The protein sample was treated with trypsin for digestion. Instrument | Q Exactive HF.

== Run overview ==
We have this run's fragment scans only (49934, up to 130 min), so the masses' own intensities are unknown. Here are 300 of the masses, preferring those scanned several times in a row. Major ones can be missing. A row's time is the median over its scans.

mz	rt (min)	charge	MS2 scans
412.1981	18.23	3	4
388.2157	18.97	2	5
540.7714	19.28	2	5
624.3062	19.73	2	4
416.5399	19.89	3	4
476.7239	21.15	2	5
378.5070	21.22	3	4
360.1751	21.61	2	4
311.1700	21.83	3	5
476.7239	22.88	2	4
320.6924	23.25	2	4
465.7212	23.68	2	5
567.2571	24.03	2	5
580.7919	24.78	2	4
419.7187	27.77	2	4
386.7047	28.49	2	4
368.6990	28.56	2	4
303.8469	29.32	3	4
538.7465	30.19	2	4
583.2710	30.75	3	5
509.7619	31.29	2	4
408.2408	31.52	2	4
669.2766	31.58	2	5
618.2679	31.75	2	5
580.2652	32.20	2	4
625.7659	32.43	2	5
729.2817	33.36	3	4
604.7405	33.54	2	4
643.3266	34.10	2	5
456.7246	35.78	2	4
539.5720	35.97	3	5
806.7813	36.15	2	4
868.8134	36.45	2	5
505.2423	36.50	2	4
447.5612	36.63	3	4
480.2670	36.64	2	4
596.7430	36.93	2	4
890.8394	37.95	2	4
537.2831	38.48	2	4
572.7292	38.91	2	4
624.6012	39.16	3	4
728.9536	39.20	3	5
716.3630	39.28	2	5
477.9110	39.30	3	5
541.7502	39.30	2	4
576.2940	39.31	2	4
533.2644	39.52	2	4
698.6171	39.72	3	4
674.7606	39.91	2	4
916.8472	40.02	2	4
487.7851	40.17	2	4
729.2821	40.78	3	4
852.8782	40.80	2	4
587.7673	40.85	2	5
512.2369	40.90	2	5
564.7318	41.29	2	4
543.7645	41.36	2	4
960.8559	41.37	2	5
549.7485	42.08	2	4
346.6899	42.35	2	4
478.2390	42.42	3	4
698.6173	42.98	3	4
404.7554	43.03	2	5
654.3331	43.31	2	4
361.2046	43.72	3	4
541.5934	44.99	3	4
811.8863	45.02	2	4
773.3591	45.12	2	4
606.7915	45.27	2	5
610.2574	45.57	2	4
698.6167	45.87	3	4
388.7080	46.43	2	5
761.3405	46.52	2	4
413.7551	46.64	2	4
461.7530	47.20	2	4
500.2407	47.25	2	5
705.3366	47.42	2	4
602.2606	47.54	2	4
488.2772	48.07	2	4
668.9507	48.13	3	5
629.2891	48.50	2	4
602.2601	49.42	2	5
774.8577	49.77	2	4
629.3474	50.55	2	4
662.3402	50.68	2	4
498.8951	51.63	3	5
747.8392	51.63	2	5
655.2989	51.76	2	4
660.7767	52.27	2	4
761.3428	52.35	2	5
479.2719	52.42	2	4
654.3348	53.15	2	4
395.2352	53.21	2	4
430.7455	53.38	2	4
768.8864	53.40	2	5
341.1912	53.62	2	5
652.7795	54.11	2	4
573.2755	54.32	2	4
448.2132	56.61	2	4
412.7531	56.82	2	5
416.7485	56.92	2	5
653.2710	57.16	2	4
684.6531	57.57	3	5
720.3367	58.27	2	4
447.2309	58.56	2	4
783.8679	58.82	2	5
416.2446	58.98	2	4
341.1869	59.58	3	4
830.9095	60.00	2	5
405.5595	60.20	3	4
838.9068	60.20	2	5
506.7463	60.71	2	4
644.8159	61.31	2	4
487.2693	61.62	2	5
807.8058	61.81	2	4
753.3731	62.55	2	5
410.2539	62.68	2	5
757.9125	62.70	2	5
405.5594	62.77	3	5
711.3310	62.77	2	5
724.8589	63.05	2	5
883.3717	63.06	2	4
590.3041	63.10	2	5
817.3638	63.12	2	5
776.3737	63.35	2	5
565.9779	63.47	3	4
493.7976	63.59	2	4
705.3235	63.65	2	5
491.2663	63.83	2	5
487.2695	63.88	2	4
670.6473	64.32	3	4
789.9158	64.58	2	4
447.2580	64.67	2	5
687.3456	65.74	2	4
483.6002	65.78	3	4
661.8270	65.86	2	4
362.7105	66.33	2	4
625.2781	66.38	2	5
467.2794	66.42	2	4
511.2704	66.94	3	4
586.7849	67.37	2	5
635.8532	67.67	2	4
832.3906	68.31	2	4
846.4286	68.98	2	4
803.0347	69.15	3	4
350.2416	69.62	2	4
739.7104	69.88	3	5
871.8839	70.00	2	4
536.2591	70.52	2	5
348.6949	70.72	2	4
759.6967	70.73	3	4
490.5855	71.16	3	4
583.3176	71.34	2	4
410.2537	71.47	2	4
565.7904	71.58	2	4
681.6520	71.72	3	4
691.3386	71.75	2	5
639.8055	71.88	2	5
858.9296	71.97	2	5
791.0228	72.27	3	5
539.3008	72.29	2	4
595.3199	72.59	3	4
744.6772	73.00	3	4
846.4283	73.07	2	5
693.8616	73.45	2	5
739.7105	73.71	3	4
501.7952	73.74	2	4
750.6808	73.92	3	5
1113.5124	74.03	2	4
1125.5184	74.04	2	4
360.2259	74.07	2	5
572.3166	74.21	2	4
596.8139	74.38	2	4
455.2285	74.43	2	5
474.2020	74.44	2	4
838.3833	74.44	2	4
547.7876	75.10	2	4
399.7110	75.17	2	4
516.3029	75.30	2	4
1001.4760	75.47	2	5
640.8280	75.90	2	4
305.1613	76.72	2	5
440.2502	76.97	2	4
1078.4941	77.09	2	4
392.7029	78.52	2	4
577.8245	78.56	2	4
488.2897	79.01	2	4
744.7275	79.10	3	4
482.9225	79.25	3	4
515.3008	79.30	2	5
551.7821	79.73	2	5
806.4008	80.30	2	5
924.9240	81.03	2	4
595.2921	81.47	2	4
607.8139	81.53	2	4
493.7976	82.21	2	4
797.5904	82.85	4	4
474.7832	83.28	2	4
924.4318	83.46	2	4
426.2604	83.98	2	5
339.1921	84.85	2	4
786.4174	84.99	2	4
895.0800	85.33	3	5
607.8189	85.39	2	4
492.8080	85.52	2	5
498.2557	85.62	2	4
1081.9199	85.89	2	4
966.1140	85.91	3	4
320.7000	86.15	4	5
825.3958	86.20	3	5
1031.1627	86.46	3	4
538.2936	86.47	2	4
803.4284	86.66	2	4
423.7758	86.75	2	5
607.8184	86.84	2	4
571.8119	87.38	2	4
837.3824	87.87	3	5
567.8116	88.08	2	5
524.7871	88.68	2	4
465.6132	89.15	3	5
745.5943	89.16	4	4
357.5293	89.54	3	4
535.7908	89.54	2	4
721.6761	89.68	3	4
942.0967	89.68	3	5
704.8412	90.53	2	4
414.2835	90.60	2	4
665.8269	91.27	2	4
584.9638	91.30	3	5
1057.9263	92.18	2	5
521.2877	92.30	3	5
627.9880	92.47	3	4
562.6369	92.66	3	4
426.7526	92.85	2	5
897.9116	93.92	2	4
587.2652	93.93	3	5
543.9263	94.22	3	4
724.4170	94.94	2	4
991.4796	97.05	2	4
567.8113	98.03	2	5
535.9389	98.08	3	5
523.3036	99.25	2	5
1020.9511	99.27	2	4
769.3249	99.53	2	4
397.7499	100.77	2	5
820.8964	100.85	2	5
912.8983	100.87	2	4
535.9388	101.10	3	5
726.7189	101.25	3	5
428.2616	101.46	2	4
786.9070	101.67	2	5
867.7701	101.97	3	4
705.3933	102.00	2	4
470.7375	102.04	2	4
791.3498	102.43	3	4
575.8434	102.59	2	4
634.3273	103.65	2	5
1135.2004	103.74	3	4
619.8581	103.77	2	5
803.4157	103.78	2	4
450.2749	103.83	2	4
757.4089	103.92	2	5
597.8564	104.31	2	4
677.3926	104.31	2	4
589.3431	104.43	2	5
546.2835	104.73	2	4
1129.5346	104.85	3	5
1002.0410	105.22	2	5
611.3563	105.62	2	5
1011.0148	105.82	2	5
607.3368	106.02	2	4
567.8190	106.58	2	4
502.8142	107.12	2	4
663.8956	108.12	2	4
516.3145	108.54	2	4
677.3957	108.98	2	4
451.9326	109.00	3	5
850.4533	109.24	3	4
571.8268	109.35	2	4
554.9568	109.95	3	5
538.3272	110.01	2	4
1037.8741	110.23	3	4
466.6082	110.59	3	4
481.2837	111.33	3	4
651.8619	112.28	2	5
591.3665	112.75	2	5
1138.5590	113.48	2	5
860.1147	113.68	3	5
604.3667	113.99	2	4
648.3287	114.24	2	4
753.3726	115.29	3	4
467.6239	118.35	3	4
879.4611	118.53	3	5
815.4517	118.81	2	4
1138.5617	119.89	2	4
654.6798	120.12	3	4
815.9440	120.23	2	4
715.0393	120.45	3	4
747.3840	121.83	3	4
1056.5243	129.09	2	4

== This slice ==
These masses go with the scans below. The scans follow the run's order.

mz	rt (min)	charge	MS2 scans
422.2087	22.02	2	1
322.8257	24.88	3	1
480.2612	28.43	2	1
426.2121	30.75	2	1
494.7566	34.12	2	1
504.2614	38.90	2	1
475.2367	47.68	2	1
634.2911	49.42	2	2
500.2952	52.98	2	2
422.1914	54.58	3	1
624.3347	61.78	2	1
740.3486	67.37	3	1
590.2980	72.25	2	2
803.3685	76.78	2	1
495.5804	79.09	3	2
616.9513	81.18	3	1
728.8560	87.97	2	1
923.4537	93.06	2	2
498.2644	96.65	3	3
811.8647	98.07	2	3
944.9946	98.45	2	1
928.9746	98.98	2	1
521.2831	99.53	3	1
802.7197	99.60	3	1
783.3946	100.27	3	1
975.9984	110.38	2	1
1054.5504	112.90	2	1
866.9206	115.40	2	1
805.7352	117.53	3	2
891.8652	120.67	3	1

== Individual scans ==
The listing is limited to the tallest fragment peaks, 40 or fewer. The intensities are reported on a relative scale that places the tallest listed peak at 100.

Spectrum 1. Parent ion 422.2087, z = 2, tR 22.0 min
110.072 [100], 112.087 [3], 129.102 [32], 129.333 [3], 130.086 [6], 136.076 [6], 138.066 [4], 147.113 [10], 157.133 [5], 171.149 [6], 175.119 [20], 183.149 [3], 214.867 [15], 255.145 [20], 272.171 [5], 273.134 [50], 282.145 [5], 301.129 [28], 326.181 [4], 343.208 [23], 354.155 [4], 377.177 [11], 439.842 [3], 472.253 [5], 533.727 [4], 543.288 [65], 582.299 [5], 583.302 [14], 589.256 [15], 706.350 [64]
Ranking: {"HYAEAPR": "99%"}
Fragment assignments: Imm-H = 110.072, Imm-R-NH3 = 112.087, Imm-Y = 136.076, y1+ = 175.119, y2-NH3+ = 255.145, y2+ = 272.171, a2+ = 273.134, b2+ = 301.129, y3-NH3+ = 326.181, y3+ = 343.208, b3-H2O+ = 354.155, y4+ = 472.253, y5+ = 543.288, y6+ = 706.350

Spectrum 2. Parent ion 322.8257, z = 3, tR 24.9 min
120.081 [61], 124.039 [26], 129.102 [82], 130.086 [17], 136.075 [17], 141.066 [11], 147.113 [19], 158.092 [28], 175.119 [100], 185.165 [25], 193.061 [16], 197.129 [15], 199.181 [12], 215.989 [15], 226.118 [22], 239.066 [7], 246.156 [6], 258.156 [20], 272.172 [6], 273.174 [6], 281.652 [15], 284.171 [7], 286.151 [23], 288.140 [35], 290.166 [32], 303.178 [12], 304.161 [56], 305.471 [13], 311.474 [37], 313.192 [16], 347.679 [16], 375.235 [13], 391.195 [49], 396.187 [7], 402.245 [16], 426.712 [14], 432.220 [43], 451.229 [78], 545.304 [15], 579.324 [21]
Ranking: {"NASDKFER": "99%"}
Fragment assignments: Imm-F = 120.081, a2+ = 158.092, y1+ = 175.119, y3++ = 226.118, y4-NH3++ = 281.652, y2-H2O+ = 286.151, y4++ = 290.166, y2+ = 304.161, y5++ = 347.679, y6++ = 391.195, y7++ = 426.712, y3+ = 451.229, y4+ = 579.324

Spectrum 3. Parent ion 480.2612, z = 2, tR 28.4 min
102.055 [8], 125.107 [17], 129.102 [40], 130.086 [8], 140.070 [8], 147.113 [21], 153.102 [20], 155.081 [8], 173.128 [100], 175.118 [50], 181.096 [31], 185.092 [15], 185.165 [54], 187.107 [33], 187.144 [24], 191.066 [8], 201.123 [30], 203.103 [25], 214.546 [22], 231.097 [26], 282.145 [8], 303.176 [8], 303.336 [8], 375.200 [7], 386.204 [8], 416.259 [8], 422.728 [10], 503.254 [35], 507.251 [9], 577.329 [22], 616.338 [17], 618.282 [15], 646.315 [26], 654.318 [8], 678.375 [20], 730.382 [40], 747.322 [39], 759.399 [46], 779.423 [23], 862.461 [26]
Ranking: {"LSLDDQLR": "90%"}
Fragment assignments: a2+ = 173.128, y1+ = 175.118, b2+ = 201.123, y3+ = 416.259, y5+ = 646.315, y6+ = 759.399
Likely interfering peptide: TENLQAER/2 at m/z 480.74, with b2+ = 231.097, y3+ = 375.200, y4+ = 503.254, y5+ = 616.338, y6+ = 730.382

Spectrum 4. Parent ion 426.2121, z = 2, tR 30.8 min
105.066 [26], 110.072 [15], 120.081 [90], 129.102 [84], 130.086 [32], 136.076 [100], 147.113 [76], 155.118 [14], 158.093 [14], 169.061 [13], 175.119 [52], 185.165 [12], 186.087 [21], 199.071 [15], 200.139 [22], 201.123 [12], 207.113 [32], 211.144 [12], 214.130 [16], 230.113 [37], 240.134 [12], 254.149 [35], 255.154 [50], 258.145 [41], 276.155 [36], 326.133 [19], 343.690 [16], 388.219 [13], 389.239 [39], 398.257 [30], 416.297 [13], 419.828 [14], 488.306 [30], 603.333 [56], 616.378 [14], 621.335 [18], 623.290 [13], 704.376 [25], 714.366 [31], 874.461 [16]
Ranking: {"M[Oxidation]TDVIEK": "99%"}
Fragment assignments: y1-H2O+ = 129.102, y1-NH3+ = 130.086, y1+ = 147.113, y2-H2O+ = 258.145, y2+ = 276.155, y6-H2O++ = 343.690, y3+ = 389.239, y4+ = 488.306, y5+ = 603.333, y6+ = 704.376

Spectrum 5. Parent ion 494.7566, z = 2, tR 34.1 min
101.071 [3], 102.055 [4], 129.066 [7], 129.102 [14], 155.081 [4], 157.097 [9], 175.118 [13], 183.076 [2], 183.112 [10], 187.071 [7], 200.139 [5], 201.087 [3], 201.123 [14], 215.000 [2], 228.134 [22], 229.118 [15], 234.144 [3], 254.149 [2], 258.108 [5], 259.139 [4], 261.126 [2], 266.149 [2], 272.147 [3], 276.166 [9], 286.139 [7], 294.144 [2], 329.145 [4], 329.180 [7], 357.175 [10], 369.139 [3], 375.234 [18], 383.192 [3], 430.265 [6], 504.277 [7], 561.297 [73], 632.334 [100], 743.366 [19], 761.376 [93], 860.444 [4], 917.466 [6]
Ranking: {"AGVEAGEVTR": "99%"}
Fragment assignments: a2+ = 101.071, Imm-E = 102.055, b2+ = 129.066, GV-CO internal = 129.102, GV internal = 157.097, y1+ = 175.118, EA-H2O internal = 183.076, VT-H2O internal = 183.112, GE internal = 187.071, a3+ = 200.139, EA internal = 201.087, VT internal = 201.123, b3+ = 228.134, VE internal = 229.118, EAG internal = 258.108, y2-NH3+ = 259.139, y5-H2O++ = 272.147, y2+ = 276.166, GVE internal = 286.139, a4+ = 329.180, b4+ = 357.175, y3+ = 375.234, y4+ = 504.277, y5+ = 561.297, y6+ = 632.334, y7-H2O+ = 743.366, y7+ = 761.376, y8+ = 860.444, y9+ = 917.466

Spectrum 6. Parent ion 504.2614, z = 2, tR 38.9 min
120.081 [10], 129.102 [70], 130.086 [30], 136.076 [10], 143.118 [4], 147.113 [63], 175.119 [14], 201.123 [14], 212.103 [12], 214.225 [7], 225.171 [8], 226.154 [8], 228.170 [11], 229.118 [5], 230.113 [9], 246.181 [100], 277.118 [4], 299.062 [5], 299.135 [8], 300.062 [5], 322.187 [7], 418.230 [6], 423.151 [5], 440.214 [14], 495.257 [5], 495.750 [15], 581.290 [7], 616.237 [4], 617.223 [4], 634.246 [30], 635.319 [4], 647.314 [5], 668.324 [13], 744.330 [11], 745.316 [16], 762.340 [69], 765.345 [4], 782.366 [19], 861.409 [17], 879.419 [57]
Ranking: {"KPNSYGDVK": "99%"}
Fragment assignments: y1-H2O+ = 129.102, y1-NH3+ = 130.086, Imm-Y = 136.076, y1+ = 147.113, PN internal = 212.103, b2+ = 226.154, y2-H2O+ = 228.170, y2+ = 246.181, PNS internal = 299.135, b3-H2O+ = 322.187, y4+ = 418.230, SYGD internal = 423.151, y8++ = 440.214, precursor-H2O++ = 495.257, precursor-NH3++ = 495.750, y5+ = 581.290, PNSYGD internal = 634.246, b6+ = 647.314, y6+ = 668.324, b7-H2O+ = 744.330, b7-NH3+ = 745.316, b7+ = 762.340, y7-NH3+ = 765.345, y7+ = 782.366, b8+ = 861.409, y8+ = 879.419

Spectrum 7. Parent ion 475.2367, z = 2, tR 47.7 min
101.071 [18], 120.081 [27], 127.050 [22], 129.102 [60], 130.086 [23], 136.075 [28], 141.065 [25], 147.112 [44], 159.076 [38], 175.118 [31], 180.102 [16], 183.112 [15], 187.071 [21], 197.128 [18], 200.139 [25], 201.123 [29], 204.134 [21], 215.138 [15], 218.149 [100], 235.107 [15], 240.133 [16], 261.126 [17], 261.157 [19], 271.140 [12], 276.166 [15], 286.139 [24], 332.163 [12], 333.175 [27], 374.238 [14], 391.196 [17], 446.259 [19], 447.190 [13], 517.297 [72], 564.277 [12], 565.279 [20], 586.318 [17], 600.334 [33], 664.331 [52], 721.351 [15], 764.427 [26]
Ranking: {"GDLM[Oxidation]ALDAK": "99%"}
Fragment assignments: y1-H2O+ = 129.102, y1-NH3+ = 130.086, y1+ = 147.112, y2-H2O+ = 200.139, y2-NH3+ = 201.123, y2+ = 218.149, b3+ = 286.139, LM[Oxidation]A internal = 332.163, y3+ = 333.175, y4+ = 446.259, DLM[Oxidation]A internal = 447.190, y5+ = 517.297, y6-CH4SO+ = 600.334, y6+ = 664.331

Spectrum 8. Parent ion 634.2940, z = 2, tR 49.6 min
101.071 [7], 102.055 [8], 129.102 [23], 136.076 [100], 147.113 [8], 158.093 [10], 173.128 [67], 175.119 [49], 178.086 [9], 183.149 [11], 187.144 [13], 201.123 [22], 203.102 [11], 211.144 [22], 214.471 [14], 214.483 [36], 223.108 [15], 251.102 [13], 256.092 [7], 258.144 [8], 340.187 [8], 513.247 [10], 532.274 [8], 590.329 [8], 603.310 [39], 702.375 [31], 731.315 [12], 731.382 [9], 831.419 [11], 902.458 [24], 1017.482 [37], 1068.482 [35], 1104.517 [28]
Ranking: {"YSDAEVAEVER": "99%"}
Fragment assignments: Imm-E = 102.055, Imm-Y = 136.076, y1-NH3+ = 158.093, y1+ = 175.119, a2+ = 223.108, b2+ = 251.102, y4+ = 532.274, y5+ = 603.310, y6+ = 702.375, y7+ = 831.419, y8+ = 902.458, y9+ = 1017.482, y10+ = 1104.517

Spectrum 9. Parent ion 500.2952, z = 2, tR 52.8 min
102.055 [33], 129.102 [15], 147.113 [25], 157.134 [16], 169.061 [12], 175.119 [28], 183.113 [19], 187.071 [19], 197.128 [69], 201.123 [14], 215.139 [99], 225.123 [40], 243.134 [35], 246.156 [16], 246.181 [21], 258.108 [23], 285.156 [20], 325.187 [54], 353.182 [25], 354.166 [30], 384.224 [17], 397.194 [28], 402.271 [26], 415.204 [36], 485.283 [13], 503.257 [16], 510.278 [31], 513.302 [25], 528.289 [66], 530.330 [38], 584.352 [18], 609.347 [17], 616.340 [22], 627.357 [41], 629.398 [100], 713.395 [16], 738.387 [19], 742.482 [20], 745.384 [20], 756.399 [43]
Ranking: {"EGAIVQGVVK": "99%"}
Fragment assignments: a1+ = 102.055, y1-H2O+ = 129.102, y1+ = 147.113, b2-H2O+ = 169.061, b2+ = 187.071, y2+ = 246.181, b3+ = 258.108, VQG internal = 285.156, b4-H2O+ = 353.182, VQGV internal = 384.224, y4+ = 402.271, y5-NH3+ = 513.302, y5+ = 530.330, y6+ = 629.398, y7+ = 742.482

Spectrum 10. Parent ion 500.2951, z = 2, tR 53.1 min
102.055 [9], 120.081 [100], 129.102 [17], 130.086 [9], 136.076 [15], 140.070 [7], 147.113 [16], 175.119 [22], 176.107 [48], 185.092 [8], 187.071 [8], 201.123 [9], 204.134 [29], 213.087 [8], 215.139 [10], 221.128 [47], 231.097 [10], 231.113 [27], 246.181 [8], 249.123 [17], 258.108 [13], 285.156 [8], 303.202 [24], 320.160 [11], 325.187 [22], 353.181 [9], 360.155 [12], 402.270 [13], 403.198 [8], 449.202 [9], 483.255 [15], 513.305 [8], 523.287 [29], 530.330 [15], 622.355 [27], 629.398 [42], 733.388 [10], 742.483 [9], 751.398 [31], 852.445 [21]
The same precursor as scan 9 and at about the same time. Shared peaks include scan 9's b2+, b3+, y1+, y2+, y4+, y5+, y6+ and y7+.
Ranking: {"EGAIVQGVVK": "99%"}
Fragment assignments: a1+ = 102.055, y1-H2O+ = 129.102, y1-NH3+ = 130.086, y1+ = 147.113, b2+ = 187.071, y2+ = 246.181, b3+ = 258.108, VQG internal = 285.156, b4-H2O+ = 353.181, y4+ = 402.270, y5-NH3+ = 513.305, y5+ = 530.330, y6+ = 629.398, y7+ = 742.483
Likely interfering peptide: FTEVGYVGK/2 at m/z 500.26, with y2+ = 204.134, b2+ = 249.123, y3+ = 303.202, y5+ = 523.287, y6+ = 622.355, y7+ = 751.398, y8+ = 852.445

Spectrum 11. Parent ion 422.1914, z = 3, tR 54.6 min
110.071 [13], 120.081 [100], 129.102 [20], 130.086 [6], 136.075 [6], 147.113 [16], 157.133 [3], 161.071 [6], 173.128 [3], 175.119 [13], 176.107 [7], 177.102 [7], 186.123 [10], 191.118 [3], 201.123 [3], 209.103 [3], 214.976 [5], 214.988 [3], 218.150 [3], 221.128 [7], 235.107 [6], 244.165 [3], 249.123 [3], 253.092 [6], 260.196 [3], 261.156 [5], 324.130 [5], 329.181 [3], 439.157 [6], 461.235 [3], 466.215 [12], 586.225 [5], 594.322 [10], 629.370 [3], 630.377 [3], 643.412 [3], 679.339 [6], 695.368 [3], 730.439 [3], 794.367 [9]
Ranking: {"FDAHDFADQAK": "99%"}
Fragment assignments: Imm-H = 110.071, Imm-F = 120.081, y1-H2O+ = 129.102, y1-NH3+ = 130.086, y1+ = 147.113, y2-NH3+ = 201.123, AH internal = 209.103, y2+ = 218.150, a2+ = 235.107, HD internal = 253.092, DAH internal = 324.130, y3-NH3+ = 329.181, DAHD internal = 439.157, y4+ = 461.235, y8++ = 466.215, b5+ = 586.225, y6+ = 679.339, y7+ = 794.367

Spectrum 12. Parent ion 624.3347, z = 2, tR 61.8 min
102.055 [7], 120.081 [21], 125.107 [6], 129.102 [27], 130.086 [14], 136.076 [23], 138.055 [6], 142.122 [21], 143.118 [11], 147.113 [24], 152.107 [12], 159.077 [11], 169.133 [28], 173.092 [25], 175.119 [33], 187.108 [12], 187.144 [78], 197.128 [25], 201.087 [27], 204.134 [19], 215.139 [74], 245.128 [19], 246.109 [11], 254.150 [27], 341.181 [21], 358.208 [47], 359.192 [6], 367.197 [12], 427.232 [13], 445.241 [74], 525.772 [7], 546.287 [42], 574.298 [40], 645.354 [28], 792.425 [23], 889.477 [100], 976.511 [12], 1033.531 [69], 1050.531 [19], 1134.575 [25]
Ranking: {"LTGSPFVTSPNK": "99%"}
Fragment assignments: Imm-F = 120.081, y1-H2O+ = 129.102, y1-NH3+ = 130.086, y1+ = 147.113, TG internal = 159.077, a2+ = 187.144, b2-H2O+ = 197.128, b2+ = 215.139, PF internal = 245.128, TGS internal = 246.109, b3-H2O+ = 254.150, b4-H2O+ = 341.181, y3+ = 358.208, b4+ = 359.192, y4-H2O+ = 427.232, y4+ = 445.241, y5+ = 546.287, y6+ = 645.354, y7+ = 792.425, y8+ = 889.477, y9+ = 976.511, y10+ = 1033.531, y11+ = 1134.575

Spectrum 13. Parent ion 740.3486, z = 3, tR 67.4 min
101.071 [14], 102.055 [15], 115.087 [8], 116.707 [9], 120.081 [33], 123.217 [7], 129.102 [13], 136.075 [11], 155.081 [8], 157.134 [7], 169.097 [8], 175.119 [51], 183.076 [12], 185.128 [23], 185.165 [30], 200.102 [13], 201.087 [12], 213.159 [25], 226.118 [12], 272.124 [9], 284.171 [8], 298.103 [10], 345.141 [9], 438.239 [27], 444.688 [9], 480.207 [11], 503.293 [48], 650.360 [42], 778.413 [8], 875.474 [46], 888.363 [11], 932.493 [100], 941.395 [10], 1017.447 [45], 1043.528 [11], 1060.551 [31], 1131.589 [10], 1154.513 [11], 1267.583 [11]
Ranking: {"TDQQNTEAAEAQGPQFSLQR": "99%"}
Fragment assignments: Imm-Q = 101.071, Imm-E = 102.055, Imm-F = 120.081, GP internal = 155.081, y1+ = 175.119, EA-H2O internal = 183.076, AQ internal = 200.102, EA internal = 201.087, PQ internal = 226.118, EAA internal = 272.124, b3+ = 345.141, y7++ = 438.239, y4+ = 503.293, y5+ = 650.360, y6+ = 778.413, y7+ = 875.474, b8+ = 888.363, y8+ = 932.493, b9-H2O+ = 941.395, y9-NH3+ = 1043.528, y9+ = 1060.551, y10+ = 1131.589

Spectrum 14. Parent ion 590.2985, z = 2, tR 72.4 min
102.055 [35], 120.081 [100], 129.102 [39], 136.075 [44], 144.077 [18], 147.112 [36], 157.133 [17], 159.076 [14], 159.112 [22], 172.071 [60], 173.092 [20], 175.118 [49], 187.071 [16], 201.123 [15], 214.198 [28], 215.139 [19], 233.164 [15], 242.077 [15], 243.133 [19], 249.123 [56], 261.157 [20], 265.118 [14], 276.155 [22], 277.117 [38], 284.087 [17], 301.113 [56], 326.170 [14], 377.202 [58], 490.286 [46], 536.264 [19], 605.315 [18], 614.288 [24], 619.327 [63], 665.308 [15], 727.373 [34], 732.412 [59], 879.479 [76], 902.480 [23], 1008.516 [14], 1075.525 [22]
Ranking: {"NGEFIEITEK": "99%"}
Fragment assignments: Imm-E = 102.055, Imm-F = 120.081, y1-H2O+ = 129.102, a2+ = 144.077, y1+ = 147.112, GE-CO internal = 159.076, b2+ = 172.071, GE internal = 187.071, IT internal = 215.139, FI-CO internal = 233.164, IE internal = 243.133, EF-CO internal = 249.123, FI internal = 261.157, y2+ = 276.155, EF internal = 277.117, b3-NH3+ = 284.087, b3+ = 301.113, y3+ = 377.202, y4+ = 490.286, y5+ = 619.327, y6+ = 732.412, y7+ = 879.479, y8+ = 1008.516

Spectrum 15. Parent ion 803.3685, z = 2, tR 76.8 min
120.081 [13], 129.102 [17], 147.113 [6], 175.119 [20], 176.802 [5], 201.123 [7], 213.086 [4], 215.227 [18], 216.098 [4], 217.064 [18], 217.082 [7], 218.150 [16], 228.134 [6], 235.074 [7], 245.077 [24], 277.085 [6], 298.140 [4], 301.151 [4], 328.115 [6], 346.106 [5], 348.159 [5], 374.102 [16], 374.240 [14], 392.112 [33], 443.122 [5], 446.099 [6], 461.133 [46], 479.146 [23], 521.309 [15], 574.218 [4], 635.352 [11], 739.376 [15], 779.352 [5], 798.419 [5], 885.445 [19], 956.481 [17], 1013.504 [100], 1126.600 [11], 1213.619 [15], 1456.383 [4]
Ranking: {"DEM[Oxidation]SIGASYNFGVAK via the M+1 peak": "99%"}
Fragment assignments: Imm-F = 120.081, y1-H2O+ = 129.102, y1+ = 147.113, y2-NH3+ = 201.123, GAS internal = 216.098, M[Oxidation]S-H2O internal = 217.064, a2+ = 217.082, y2+ = 218.150, GVA internal = 228.134, M[Oxidation]S internal = 235.074, b2+ = 245.077, EM[Oxidation] internal = 277.085, b3-CH4SO+ = 328.115, M[Oxidation]SI internal = 348.159, b3-H2O+ = 374.102, y4+ = 374.240, b3+ = 392.112, b4-H2O+ = 461.133, b4+ = 479.146, y5+ = 521.309, b5-H2O+ = 574.218, y6+ = 635.352, y7+ = 798.419, y8+ = 885.445, y9+ = 956.481, y10+ = 1013.504, y11+ = 1126.600, y12+ = 1213.619

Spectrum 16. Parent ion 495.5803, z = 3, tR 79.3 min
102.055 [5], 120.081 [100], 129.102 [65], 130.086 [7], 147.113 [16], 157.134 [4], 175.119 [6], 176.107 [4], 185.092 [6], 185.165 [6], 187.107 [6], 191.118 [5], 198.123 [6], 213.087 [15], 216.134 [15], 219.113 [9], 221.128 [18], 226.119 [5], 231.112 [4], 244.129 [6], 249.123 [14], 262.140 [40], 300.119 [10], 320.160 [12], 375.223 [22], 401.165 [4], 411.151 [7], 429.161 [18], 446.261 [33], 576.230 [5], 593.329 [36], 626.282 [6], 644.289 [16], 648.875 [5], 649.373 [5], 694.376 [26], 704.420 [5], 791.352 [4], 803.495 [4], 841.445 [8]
Ranking: {"SKPDSEFTFAIDK": "99%"}
Fragment assignments: Imm-E = 102.055, Imm-F = 120.081, y1-H2O+ = 129.102, y1-NH3+ = 130.086, y1+ = 147.113, PD-CO internal = 185.092, FA-CO internal = 191.118, b2-H2O+ = 198.123, PD internal = 213.087, b2+ = 216.134, FA internal = 219.113, y2-H2O+ = 244.129, b5-H2O++ = 249.123, y2+ = 262.140, PDS internal = 300.119, TFA internal = 320.160, y3+ = 375.223, PDSE internal = 429.161, y4+ = 446.261, PDSEF internal = 576.230, y5+ = 593.329, b6-H2O+ = 626.282, b6+ = 644.289, y6+ = 694.376, b7+ = 791.352, y7+ = 841.445

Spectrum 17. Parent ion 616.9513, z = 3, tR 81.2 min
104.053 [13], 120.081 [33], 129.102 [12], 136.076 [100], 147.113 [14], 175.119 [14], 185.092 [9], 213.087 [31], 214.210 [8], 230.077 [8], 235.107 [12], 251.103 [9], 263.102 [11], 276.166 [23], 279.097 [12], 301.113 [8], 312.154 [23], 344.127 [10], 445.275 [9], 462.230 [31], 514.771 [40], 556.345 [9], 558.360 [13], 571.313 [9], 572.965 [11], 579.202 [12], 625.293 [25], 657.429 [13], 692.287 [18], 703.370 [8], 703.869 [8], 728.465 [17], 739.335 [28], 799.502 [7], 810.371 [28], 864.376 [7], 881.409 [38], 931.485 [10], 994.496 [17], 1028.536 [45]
Ranking: {"YDANN[Deamidated]IYLAANYGETR": "55%", "YDAN[Deamidated]NIYLAANYGETR": "40%"}
Fragment assignments (best match): Imm-Y = 136.076, y1+ = 175.119, NN[Deamidated] internal = 230.077, a2+ = 251.103, y2+ = 276.166, b2+ = 279.097, DAN internal = 301.113, y4+ = 462.230, b5+ = 579.202, y5+ = 625.293, b6+ = 692.287, y6+ = 739.335, y7+ = 810.371, y8-NH3+ = 864.376, y8+ = 881.409, y9+ = 994.496

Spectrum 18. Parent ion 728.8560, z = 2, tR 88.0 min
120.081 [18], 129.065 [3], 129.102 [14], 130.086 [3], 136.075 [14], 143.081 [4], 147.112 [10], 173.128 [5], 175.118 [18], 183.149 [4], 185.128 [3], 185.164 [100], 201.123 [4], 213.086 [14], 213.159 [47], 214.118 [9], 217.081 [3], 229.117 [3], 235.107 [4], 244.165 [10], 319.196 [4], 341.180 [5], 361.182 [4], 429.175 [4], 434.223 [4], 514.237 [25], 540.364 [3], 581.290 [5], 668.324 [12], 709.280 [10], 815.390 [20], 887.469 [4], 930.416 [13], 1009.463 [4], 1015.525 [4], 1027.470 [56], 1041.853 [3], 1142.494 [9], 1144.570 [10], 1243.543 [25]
Ranking: none found

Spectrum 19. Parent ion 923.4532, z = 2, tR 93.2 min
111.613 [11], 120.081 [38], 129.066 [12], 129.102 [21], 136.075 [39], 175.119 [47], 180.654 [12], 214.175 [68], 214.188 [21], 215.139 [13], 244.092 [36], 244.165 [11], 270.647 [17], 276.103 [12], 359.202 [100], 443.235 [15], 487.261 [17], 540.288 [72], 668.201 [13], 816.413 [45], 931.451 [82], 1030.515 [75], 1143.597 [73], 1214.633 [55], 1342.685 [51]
Ranking: {"GADLM[Oxidation]QALVDSELQPSR": "99%"}
Fragment assignments: b2+ = 129.066, y1+ = 175.119, b3+ = 244.092, M[Oxidation]Q internal = 276.103, y3+ = 359.202, y4+ = 487.261, y7+ = 816.413, y8+ = 931.451, y9+ = 1030.515, y10+ = 1143.597, y11+ = 1214.633, y12+ = 1342.685

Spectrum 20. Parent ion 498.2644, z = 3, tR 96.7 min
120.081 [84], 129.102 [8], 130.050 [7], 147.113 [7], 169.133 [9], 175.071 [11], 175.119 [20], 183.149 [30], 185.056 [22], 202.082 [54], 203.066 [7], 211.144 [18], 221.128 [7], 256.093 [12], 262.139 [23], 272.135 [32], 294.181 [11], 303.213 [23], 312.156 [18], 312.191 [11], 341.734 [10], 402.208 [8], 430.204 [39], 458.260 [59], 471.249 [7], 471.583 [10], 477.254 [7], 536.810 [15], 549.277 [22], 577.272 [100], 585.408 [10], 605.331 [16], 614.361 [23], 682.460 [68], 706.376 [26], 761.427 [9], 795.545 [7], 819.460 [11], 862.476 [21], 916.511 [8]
Ranking: {"RN[Deamidated]SAFPLTFPVDK": "99%"}
Fragment assignments: Imm-F = 120.081, y1-H2O+ = 129.102, y1+ = 147.113, N[Deamidated]S-CO internal = 175.071, PL-CO internal = 183.149, N[Deamidated]S-H2O internal = 185.056, N[Deamidated]S internal = 203.066, PL internal = 211.144, y2+ = 262.139, b2+ = 272.135, PLT-H2O internal = 294.181, PVD internal = 312.156, PLT internal = 312.191, a4+ = 402.208, b4+ = 430.204, y4+ = 458.260, a5+ = 549.277, b5+ = 577.272, y5+ = 605.331, y6+ = 706.376, y7+ = 819.460, y8+ = 916.511

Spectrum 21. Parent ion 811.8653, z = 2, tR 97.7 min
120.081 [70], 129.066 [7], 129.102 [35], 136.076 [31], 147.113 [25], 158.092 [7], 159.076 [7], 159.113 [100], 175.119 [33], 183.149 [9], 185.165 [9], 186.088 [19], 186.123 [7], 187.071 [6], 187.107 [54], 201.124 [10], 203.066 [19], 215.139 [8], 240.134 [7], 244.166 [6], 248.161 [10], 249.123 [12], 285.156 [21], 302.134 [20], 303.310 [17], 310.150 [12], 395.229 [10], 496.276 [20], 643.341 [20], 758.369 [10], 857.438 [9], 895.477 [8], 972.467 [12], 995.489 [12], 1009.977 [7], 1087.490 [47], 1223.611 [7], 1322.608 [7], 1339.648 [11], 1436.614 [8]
Ranking: {"SVDSFDDVDFTFTK": "99%"}
Fragment assignments: Imm-F = 120.081, y1-H2O+ = 129.102, y1+ = 147.113, a2+ = 159.113, b2+ = 187.107, DS internal = 203.066, y2+ = 248.161, FT internal = 249.123, b3+ = 302.134, y3+ = 395.229, y4+ = 496.276, y5+ = 643.341, y6+ = 758.369, y7+ = 857.438, y8+ = 972.467, y9+ = 1087.490, y12+ = 1436.614

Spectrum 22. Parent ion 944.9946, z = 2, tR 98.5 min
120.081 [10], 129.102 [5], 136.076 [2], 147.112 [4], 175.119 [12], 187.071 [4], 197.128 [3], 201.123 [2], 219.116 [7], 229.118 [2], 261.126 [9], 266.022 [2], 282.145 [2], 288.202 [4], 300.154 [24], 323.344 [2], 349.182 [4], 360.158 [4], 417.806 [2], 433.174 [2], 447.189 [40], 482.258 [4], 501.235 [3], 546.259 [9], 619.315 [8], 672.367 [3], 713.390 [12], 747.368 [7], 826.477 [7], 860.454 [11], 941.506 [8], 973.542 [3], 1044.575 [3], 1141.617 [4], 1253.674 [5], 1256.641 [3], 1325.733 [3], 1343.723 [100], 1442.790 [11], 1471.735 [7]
Ranking: {"DALM[Oxidation]VPTTALLQGNVSSR": "99%"}
Fragment assignments: y1+ = 175.119, b2+ = 187.071, VP internal = 197.128, LM[Oxidation] internal = 261.126, b3-H2O+ = 282.145, b3+ = 300.154, y3+ = 349.182, b4+ = 447.189, b5-CH4SO+ = 482.258, b5+ = 546.259, y6+ = 619.315, y13++ = 672.367, y14-NH3++ = 713.390, y7+ = 747.368, y8+ = 860.454, y9+ = 973.542, y10+ = 1044.575, y13+ = 1343.723, y14+ = 1442.790

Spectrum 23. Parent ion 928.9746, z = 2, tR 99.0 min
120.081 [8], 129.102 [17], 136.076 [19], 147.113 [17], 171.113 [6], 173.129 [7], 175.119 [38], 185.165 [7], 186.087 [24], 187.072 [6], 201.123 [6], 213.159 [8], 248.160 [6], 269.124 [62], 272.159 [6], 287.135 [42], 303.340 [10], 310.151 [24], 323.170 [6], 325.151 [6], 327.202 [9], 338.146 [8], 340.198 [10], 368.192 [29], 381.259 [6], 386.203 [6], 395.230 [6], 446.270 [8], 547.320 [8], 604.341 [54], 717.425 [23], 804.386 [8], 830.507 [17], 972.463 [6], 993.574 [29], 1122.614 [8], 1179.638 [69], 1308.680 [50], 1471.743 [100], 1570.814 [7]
Ranking: {"ANTVYEGEYLLGTSIAR": "99%"}
Fragment assignments: Imm-Y = 136.076, LG internal = 171.113, TV-CO internal = 173.129, y1+ = 175.119, b2+ = 186.087, EG internal = 187.072, TV internal = 201.123, b3-H2O+ = 269.124, LGT internal = 272.159, b3+ = 287.135, b4-H2O+ = 368.192, b4+ = 386.203, y4+ = 446.270, y5+ = 547.320, y6+ = 604.341, y7+ = 717.425, y8+ = 830.507, y9+ = 993.574, y10+ = 1122.614, y11+ = 1179.638, y12+ = 1308.680, y13+ = 1471.743, y14+ = 1570.814

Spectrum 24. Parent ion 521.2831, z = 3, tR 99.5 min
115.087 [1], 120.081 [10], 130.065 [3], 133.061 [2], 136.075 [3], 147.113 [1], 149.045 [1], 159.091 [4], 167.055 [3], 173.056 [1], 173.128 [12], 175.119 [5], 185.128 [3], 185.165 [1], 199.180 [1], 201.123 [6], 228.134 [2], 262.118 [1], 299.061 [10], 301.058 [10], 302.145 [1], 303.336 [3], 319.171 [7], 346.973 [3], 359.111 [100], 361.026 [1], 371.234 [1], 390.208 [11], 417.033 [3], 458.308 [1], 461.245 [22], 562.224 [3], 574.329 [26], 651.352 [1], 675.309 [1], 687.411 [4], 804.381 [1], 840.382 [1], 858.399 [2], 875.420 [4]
Ranking: {"TVINFDNAIIAAGSR": "99%"}
Fragment assignments: Imm-F = 120.081, a2+ = 173.128, y1+ = 175.119, b2+ = 201.123, y3-NH3+ = 302.145, y3+ = 319.171, y4+ = 390.208, y5+ = 461.245, y6+ = 574.329, y7+ = 687.411, b7+ = 804.381, b8-NH3+ = 858.399, b8+ = 875.420

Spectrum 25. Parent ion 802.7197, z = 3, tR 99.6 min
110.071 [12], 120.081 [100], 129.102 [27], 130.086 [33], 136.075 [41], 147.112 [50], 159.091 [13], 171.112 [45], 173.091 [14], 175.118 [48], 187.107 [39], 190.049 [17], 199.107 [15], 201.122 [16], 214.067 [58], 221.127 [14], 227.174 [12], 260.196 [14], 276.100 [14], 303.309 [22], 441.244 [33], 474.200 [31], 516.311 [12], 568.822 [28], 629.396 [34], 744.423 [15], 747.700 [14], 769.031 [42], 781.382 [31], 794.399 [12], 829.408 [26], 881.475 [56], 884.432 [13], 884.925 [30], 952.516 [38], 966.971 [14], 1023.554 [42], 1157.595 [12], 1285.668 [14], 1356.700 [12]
Ranking: {"TPM[Oxidation]GAFQGDFSDLAAHDLGGAAIK": "99%"}
Fragment assignments: Imm-H = 110.071, Imm-F = 120.081, y1-H2O+ = 129.102, y1-NH3+ = 130.086, y1+ = 147.112, a2+ = 171.112, b2+ = 199.107, y2+ = 260.196, M[Oxidation]GA internal = 276.100, y9++ = 441.244, b5+ = 474.200, y6+ = 516.311, y12++ = 568.822, y7+ = 629.396, y8+ = 744.423, y23+++ = 769.031, precursor-CH4SO+++ = 781.382, y17++ = 829.408, y9+ = 881.475, y18-H2O++ = 884.432, y18-NH3++ = 884.925, y10+ = 952.516, y19++ = 966.971, y11+ = 1023.554

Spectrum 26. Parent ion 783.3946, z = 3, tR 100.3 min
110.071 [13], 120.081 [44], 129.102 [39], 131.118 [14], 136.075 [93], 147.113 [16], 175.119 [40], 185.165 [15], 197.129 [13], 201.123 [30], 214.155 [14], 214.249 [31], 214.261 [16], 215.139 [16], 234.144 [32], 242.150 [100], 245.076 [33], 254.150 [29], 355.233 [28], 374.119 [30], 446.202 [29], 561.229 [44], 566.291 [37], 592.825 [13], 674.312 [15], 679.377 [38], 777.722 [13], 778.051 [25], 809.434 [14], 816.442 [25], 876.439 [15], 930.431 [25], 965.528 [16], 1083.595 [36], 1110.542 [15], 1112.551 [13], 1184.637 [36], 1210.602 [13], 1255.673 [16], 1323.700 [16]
Ranking: {"KN[Ammonia-loss]GYDLAANYATGPLHLGAGFSK": "70%"}
Fragment assignments: Imm-H = 110.071, Imm-F = 120.081, y1-H2O+ = 129.102, Imm-Y = 136.075, y1+ = 147.113, y2+ = 234.144, LGA internal = 242.150, b4+ = 446.202, b5+ = 561.229, y6+ = 566.291, y12++ = 592.825, b6+ = 674.312, y7+ = 679.377, precursor-NH3+++ = 777.722, precursor-NH3+++ isotope = 778.051, y8+ = 816.442, b9+ = 930.431, y11+ = 1083.595, y22++ = 1110.542, y12+ = 1184.637, y13+ = 1255.673

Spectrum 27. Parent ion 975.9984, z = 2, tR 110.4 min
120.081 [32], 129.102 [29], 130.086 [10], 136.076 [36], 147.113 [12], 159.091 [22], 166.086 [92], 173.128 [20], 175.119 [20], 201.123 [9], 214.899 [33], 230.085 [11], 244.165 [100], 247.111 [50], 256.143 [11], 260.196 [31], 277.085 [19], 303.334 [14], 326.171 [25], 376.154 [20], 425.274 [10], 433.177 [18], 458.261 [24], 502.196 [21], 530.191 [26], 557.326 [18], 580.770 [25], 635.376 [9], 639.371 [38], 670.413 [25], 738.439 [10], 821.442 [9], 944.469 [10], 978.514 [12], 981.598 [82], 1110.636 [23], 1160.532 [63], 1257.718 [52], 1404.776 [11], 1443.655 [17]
Ranking: {"VM[Oxidation]EGNFFEPTILVDVPK": "99%"}
Fragment assignments: Imm-F = 120.081, y1-H2O+ = 129.102, y1-NH3+ = 130.086, y1+ = 147.113, y2+ = 244.165, b2+ = 247.111, M[Oxidation]E internal = 277.085, b3+ = 376.154, PTIL internal = 425.274, b4+ = 433.177, y4+ = 458.261, b5-NH3+ = 530.191, y5+ = 557.326, PTILVD internal = 639.371, y6+ = 670.413, y9+ = 981.598, y10+ = 1110.636, y11+ = 1257.718, y12+ = 1404.776

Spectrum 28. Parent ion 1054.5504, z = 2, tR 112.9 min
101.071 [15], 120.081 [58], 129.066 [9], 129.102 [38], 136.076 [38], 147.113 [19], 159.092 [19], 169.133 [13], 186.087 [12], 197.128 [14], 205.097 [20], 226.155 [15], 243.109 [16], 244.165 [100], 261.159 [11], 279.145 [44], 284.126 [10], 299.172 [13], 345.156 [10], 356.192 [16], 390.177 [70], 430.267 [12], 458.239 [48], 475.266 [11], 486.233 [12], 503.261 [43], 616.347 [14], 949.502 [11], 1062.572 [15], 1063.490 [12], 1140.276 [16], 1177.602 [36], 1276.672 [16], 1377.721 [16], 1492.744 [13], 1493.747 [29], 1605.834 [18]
Ranking: {"FGGQILDTVDIENYISVPK": "99%"}
Fragment assignments: Imm-Q = 101.071, Imm-F = 120.081, y1-H2O+ = 129.102, Imm-Y = 136.076, y1+ = 147.113, VP-CO internal = 169.133, GQ internal = 186.087, VP internal = 197.128, b2+ = 205.097, y2-H2O+ = 226.155, GGQ internal = 243.109, y2+ = 244.165, GQI internal = 299.172, GGQI internal = 356.192, b4+ = 390.177, y4+ = 430.267, a5+ = 475.266, b5-NH3+ = 486.233, b5+ = 503.261, b6+ = 616.347, y8+ = 949.502, y9+ = 1062.572, y10+ = 1177.602, y11+ = 1276.672, y12+ = 1377.721, y13+ = 1492.744, y14+ = 1605.834

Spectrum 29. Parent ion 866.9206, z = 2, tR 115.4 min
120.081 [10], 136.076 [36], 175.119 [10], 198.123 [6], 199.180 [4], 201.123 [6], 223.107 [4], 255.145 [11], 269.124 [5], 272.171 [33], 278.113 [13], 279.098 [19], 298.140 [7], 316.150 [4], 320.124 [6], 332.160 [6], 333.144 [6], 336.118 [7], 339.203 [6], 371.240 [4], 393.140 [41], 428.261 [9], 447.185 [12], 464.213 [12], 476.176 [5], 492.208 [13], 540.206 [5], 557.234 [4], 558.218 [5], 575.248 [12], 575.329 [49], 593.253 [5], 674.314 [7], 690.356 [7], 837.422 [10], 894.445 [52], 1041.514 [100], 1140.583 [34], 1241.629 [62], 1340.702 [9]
Ranking: {"GGYN[Deamidated]VTVFGFDFGVPR": "95%"}
Fragment assignments: Imm-F = 120.081, Imm-Y = 136.076, y1+ = 175.119, VT internal = 201.123, y2-NH3+ = 255.145, y2+ = 272.171, b3+ = 278.113, YN[Deamidated] internal = 279.098, N[Deamidated]VT-H2O internal = 298.140, N[Deamidated]VT internal = 316.150, GFD internal = 320.124, GYN[Deamidated] internal = 336.118, y3+ = 371.240, b4+ = 393.140, y4+ = 428.261, a5+ = 464.213, b5+ = 492.208, b6-H2O+ = 575.248, y5+ = 575.329, b6+ = 593.253, b7-H2O+ = 674.314, y6+ = 690.356, y7+ = 837.422, y8+ = 894.445, y9+ = 1041.514, y10+ = 1140.583, y11+ = 1241.629, y12+ = 1340.702

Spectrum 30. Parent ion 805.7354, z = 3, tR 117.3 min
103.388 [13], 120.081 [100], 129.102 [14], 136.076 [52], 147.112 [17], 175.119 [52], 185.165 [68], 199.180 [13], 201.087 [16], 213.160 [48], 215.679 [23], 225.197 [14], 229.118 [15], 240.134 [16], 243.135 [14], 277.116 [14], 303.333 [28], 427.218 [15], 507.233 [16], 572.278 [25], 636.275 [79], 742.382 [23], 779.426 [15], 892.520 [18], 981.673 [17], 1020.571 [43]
Ranking: {"[Gln->pyro-Glu]-QKPITDLLQLAEEM[Oxidation]GIENM[Oxidation]AR": "90%"}
Fragment assignments: y1+ = 175.119, b2+ = 240.134, PITD internal = 427.218, y4+ = 507.233, y5-CH4SO+ = 572.278, y5+ = 636.275, y7-CH4SO+ = 742.382, b7+ = 779.426, b8+ = 892.520, b9+ = 1020.571

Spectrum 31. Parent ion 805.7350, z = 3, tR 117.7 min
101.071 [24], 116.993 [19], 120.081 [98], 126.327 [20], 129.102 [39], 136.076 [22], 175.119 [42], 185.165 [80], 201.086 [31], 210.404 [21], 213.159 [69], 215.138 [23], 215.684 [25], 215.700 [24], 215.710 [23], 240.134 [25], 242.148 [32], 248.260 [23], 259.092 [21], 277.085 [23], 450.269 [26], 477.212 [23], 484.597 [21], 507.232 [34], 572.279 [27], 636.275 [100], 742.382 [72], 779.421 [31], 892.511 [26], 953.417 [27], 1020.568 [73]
The same precursor as scan 30 and at about the same time. Shared peaks include that scan's b2+, b7+, b8+, b9+, y1+, y4+ and y5+.
Ranking: {"[Gln->pyro-Glu]-QKPITDLLQLAEEM[Oxidation]GIENM[Oxidation]AR": "90%"}
Fragment assignments: Imm-Q = 101.071, y1+ = 175.119, b2+ = 240.134, b4+ = 450.269, y8++ = 477.212, y4+ = 507.232, y5-CH4SO+ = 572.279, y5+ = 636.275, y7-CH4SO+ = 742.382, b7+ = 779.421, b8+ = 892.511, y8+ = 953.417, b9+ = 1020.568

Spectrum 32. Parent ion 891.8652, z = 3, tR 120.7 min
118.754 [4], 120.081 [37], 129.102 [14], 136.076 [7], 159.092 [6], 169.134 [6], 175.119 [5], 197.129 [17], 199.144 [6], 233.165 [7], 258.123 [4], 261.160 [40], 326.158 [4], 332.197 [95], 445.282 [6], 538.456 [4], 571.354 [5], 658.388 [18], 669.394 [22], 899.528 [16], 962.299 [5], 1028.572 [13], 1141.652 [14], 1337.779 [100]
Ranking: no confident match

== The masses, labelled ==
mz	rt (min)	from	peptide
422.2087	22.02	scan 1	HYAEAPR
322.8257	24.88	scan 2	NASDKFER
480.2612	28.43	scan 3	LSLDDQLR
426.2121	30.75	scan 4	M[Oxidation]TDVIEK
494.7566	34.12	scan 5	AGVEAGEVTR
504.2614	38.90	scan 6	KPNSYGDVK
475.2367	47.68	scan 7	GDLM[Oxidation]ALDAK
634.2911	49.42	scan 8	YSDAEVAEVER
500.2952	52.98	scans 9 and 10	EGAIVQGVVK
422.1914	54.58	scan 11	FDAHDFADQAK
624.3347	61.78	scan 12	LTGSPFVTSPNK
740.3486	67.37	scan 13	TDQQNTEAAEAQGPQFSLQR
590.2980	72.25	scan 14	NGEFIEITEK
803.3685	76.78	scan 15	DEM[Oxidation]SIGASYNFGVAK via the M+1 peak
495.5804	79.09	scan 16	SKPDSEFTFAIDK
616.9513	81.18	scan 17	YDANN[Deamidated]IYLAANYGETR (site uncertain)
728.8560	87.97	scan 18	unassigned
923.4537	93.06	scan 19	GADLM[Oxidation]QALVDSELQPSR
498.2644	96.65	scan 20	RN[Deamidated]SAFPLTFPVDK
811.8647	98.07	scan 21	SVDSFDDVDFTFTK
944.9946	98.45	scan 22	DALM[Oxidation]VPTTALLQGNVSSR
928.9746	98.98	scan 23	ANTVYEGEYLLGTSIAR
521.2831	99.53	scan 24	TVINFDNAIIAAGSR
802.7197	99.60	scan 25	TPM[Oxidation]GAFQGDFSDLAAHDLGGAAIK
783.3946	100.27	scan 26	KN[Ammonia-loss]GYDLAANYATGPLHLGAGFSK (uncertain)
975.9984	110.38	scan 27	VM[Oxidation]EGNFFEPTILVDVPK
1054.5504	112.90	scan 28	FGGQILDTVDIENYISVPK
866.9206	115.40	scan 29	GGYN[Deamidated]VTVFGFDFGVPR
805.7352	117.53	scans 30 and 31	[Gln->pyro-Glu]-QKPITDLLQLAEEM[Oxidation]GIENM[Oxidation]AR
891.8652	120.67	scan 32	unassigned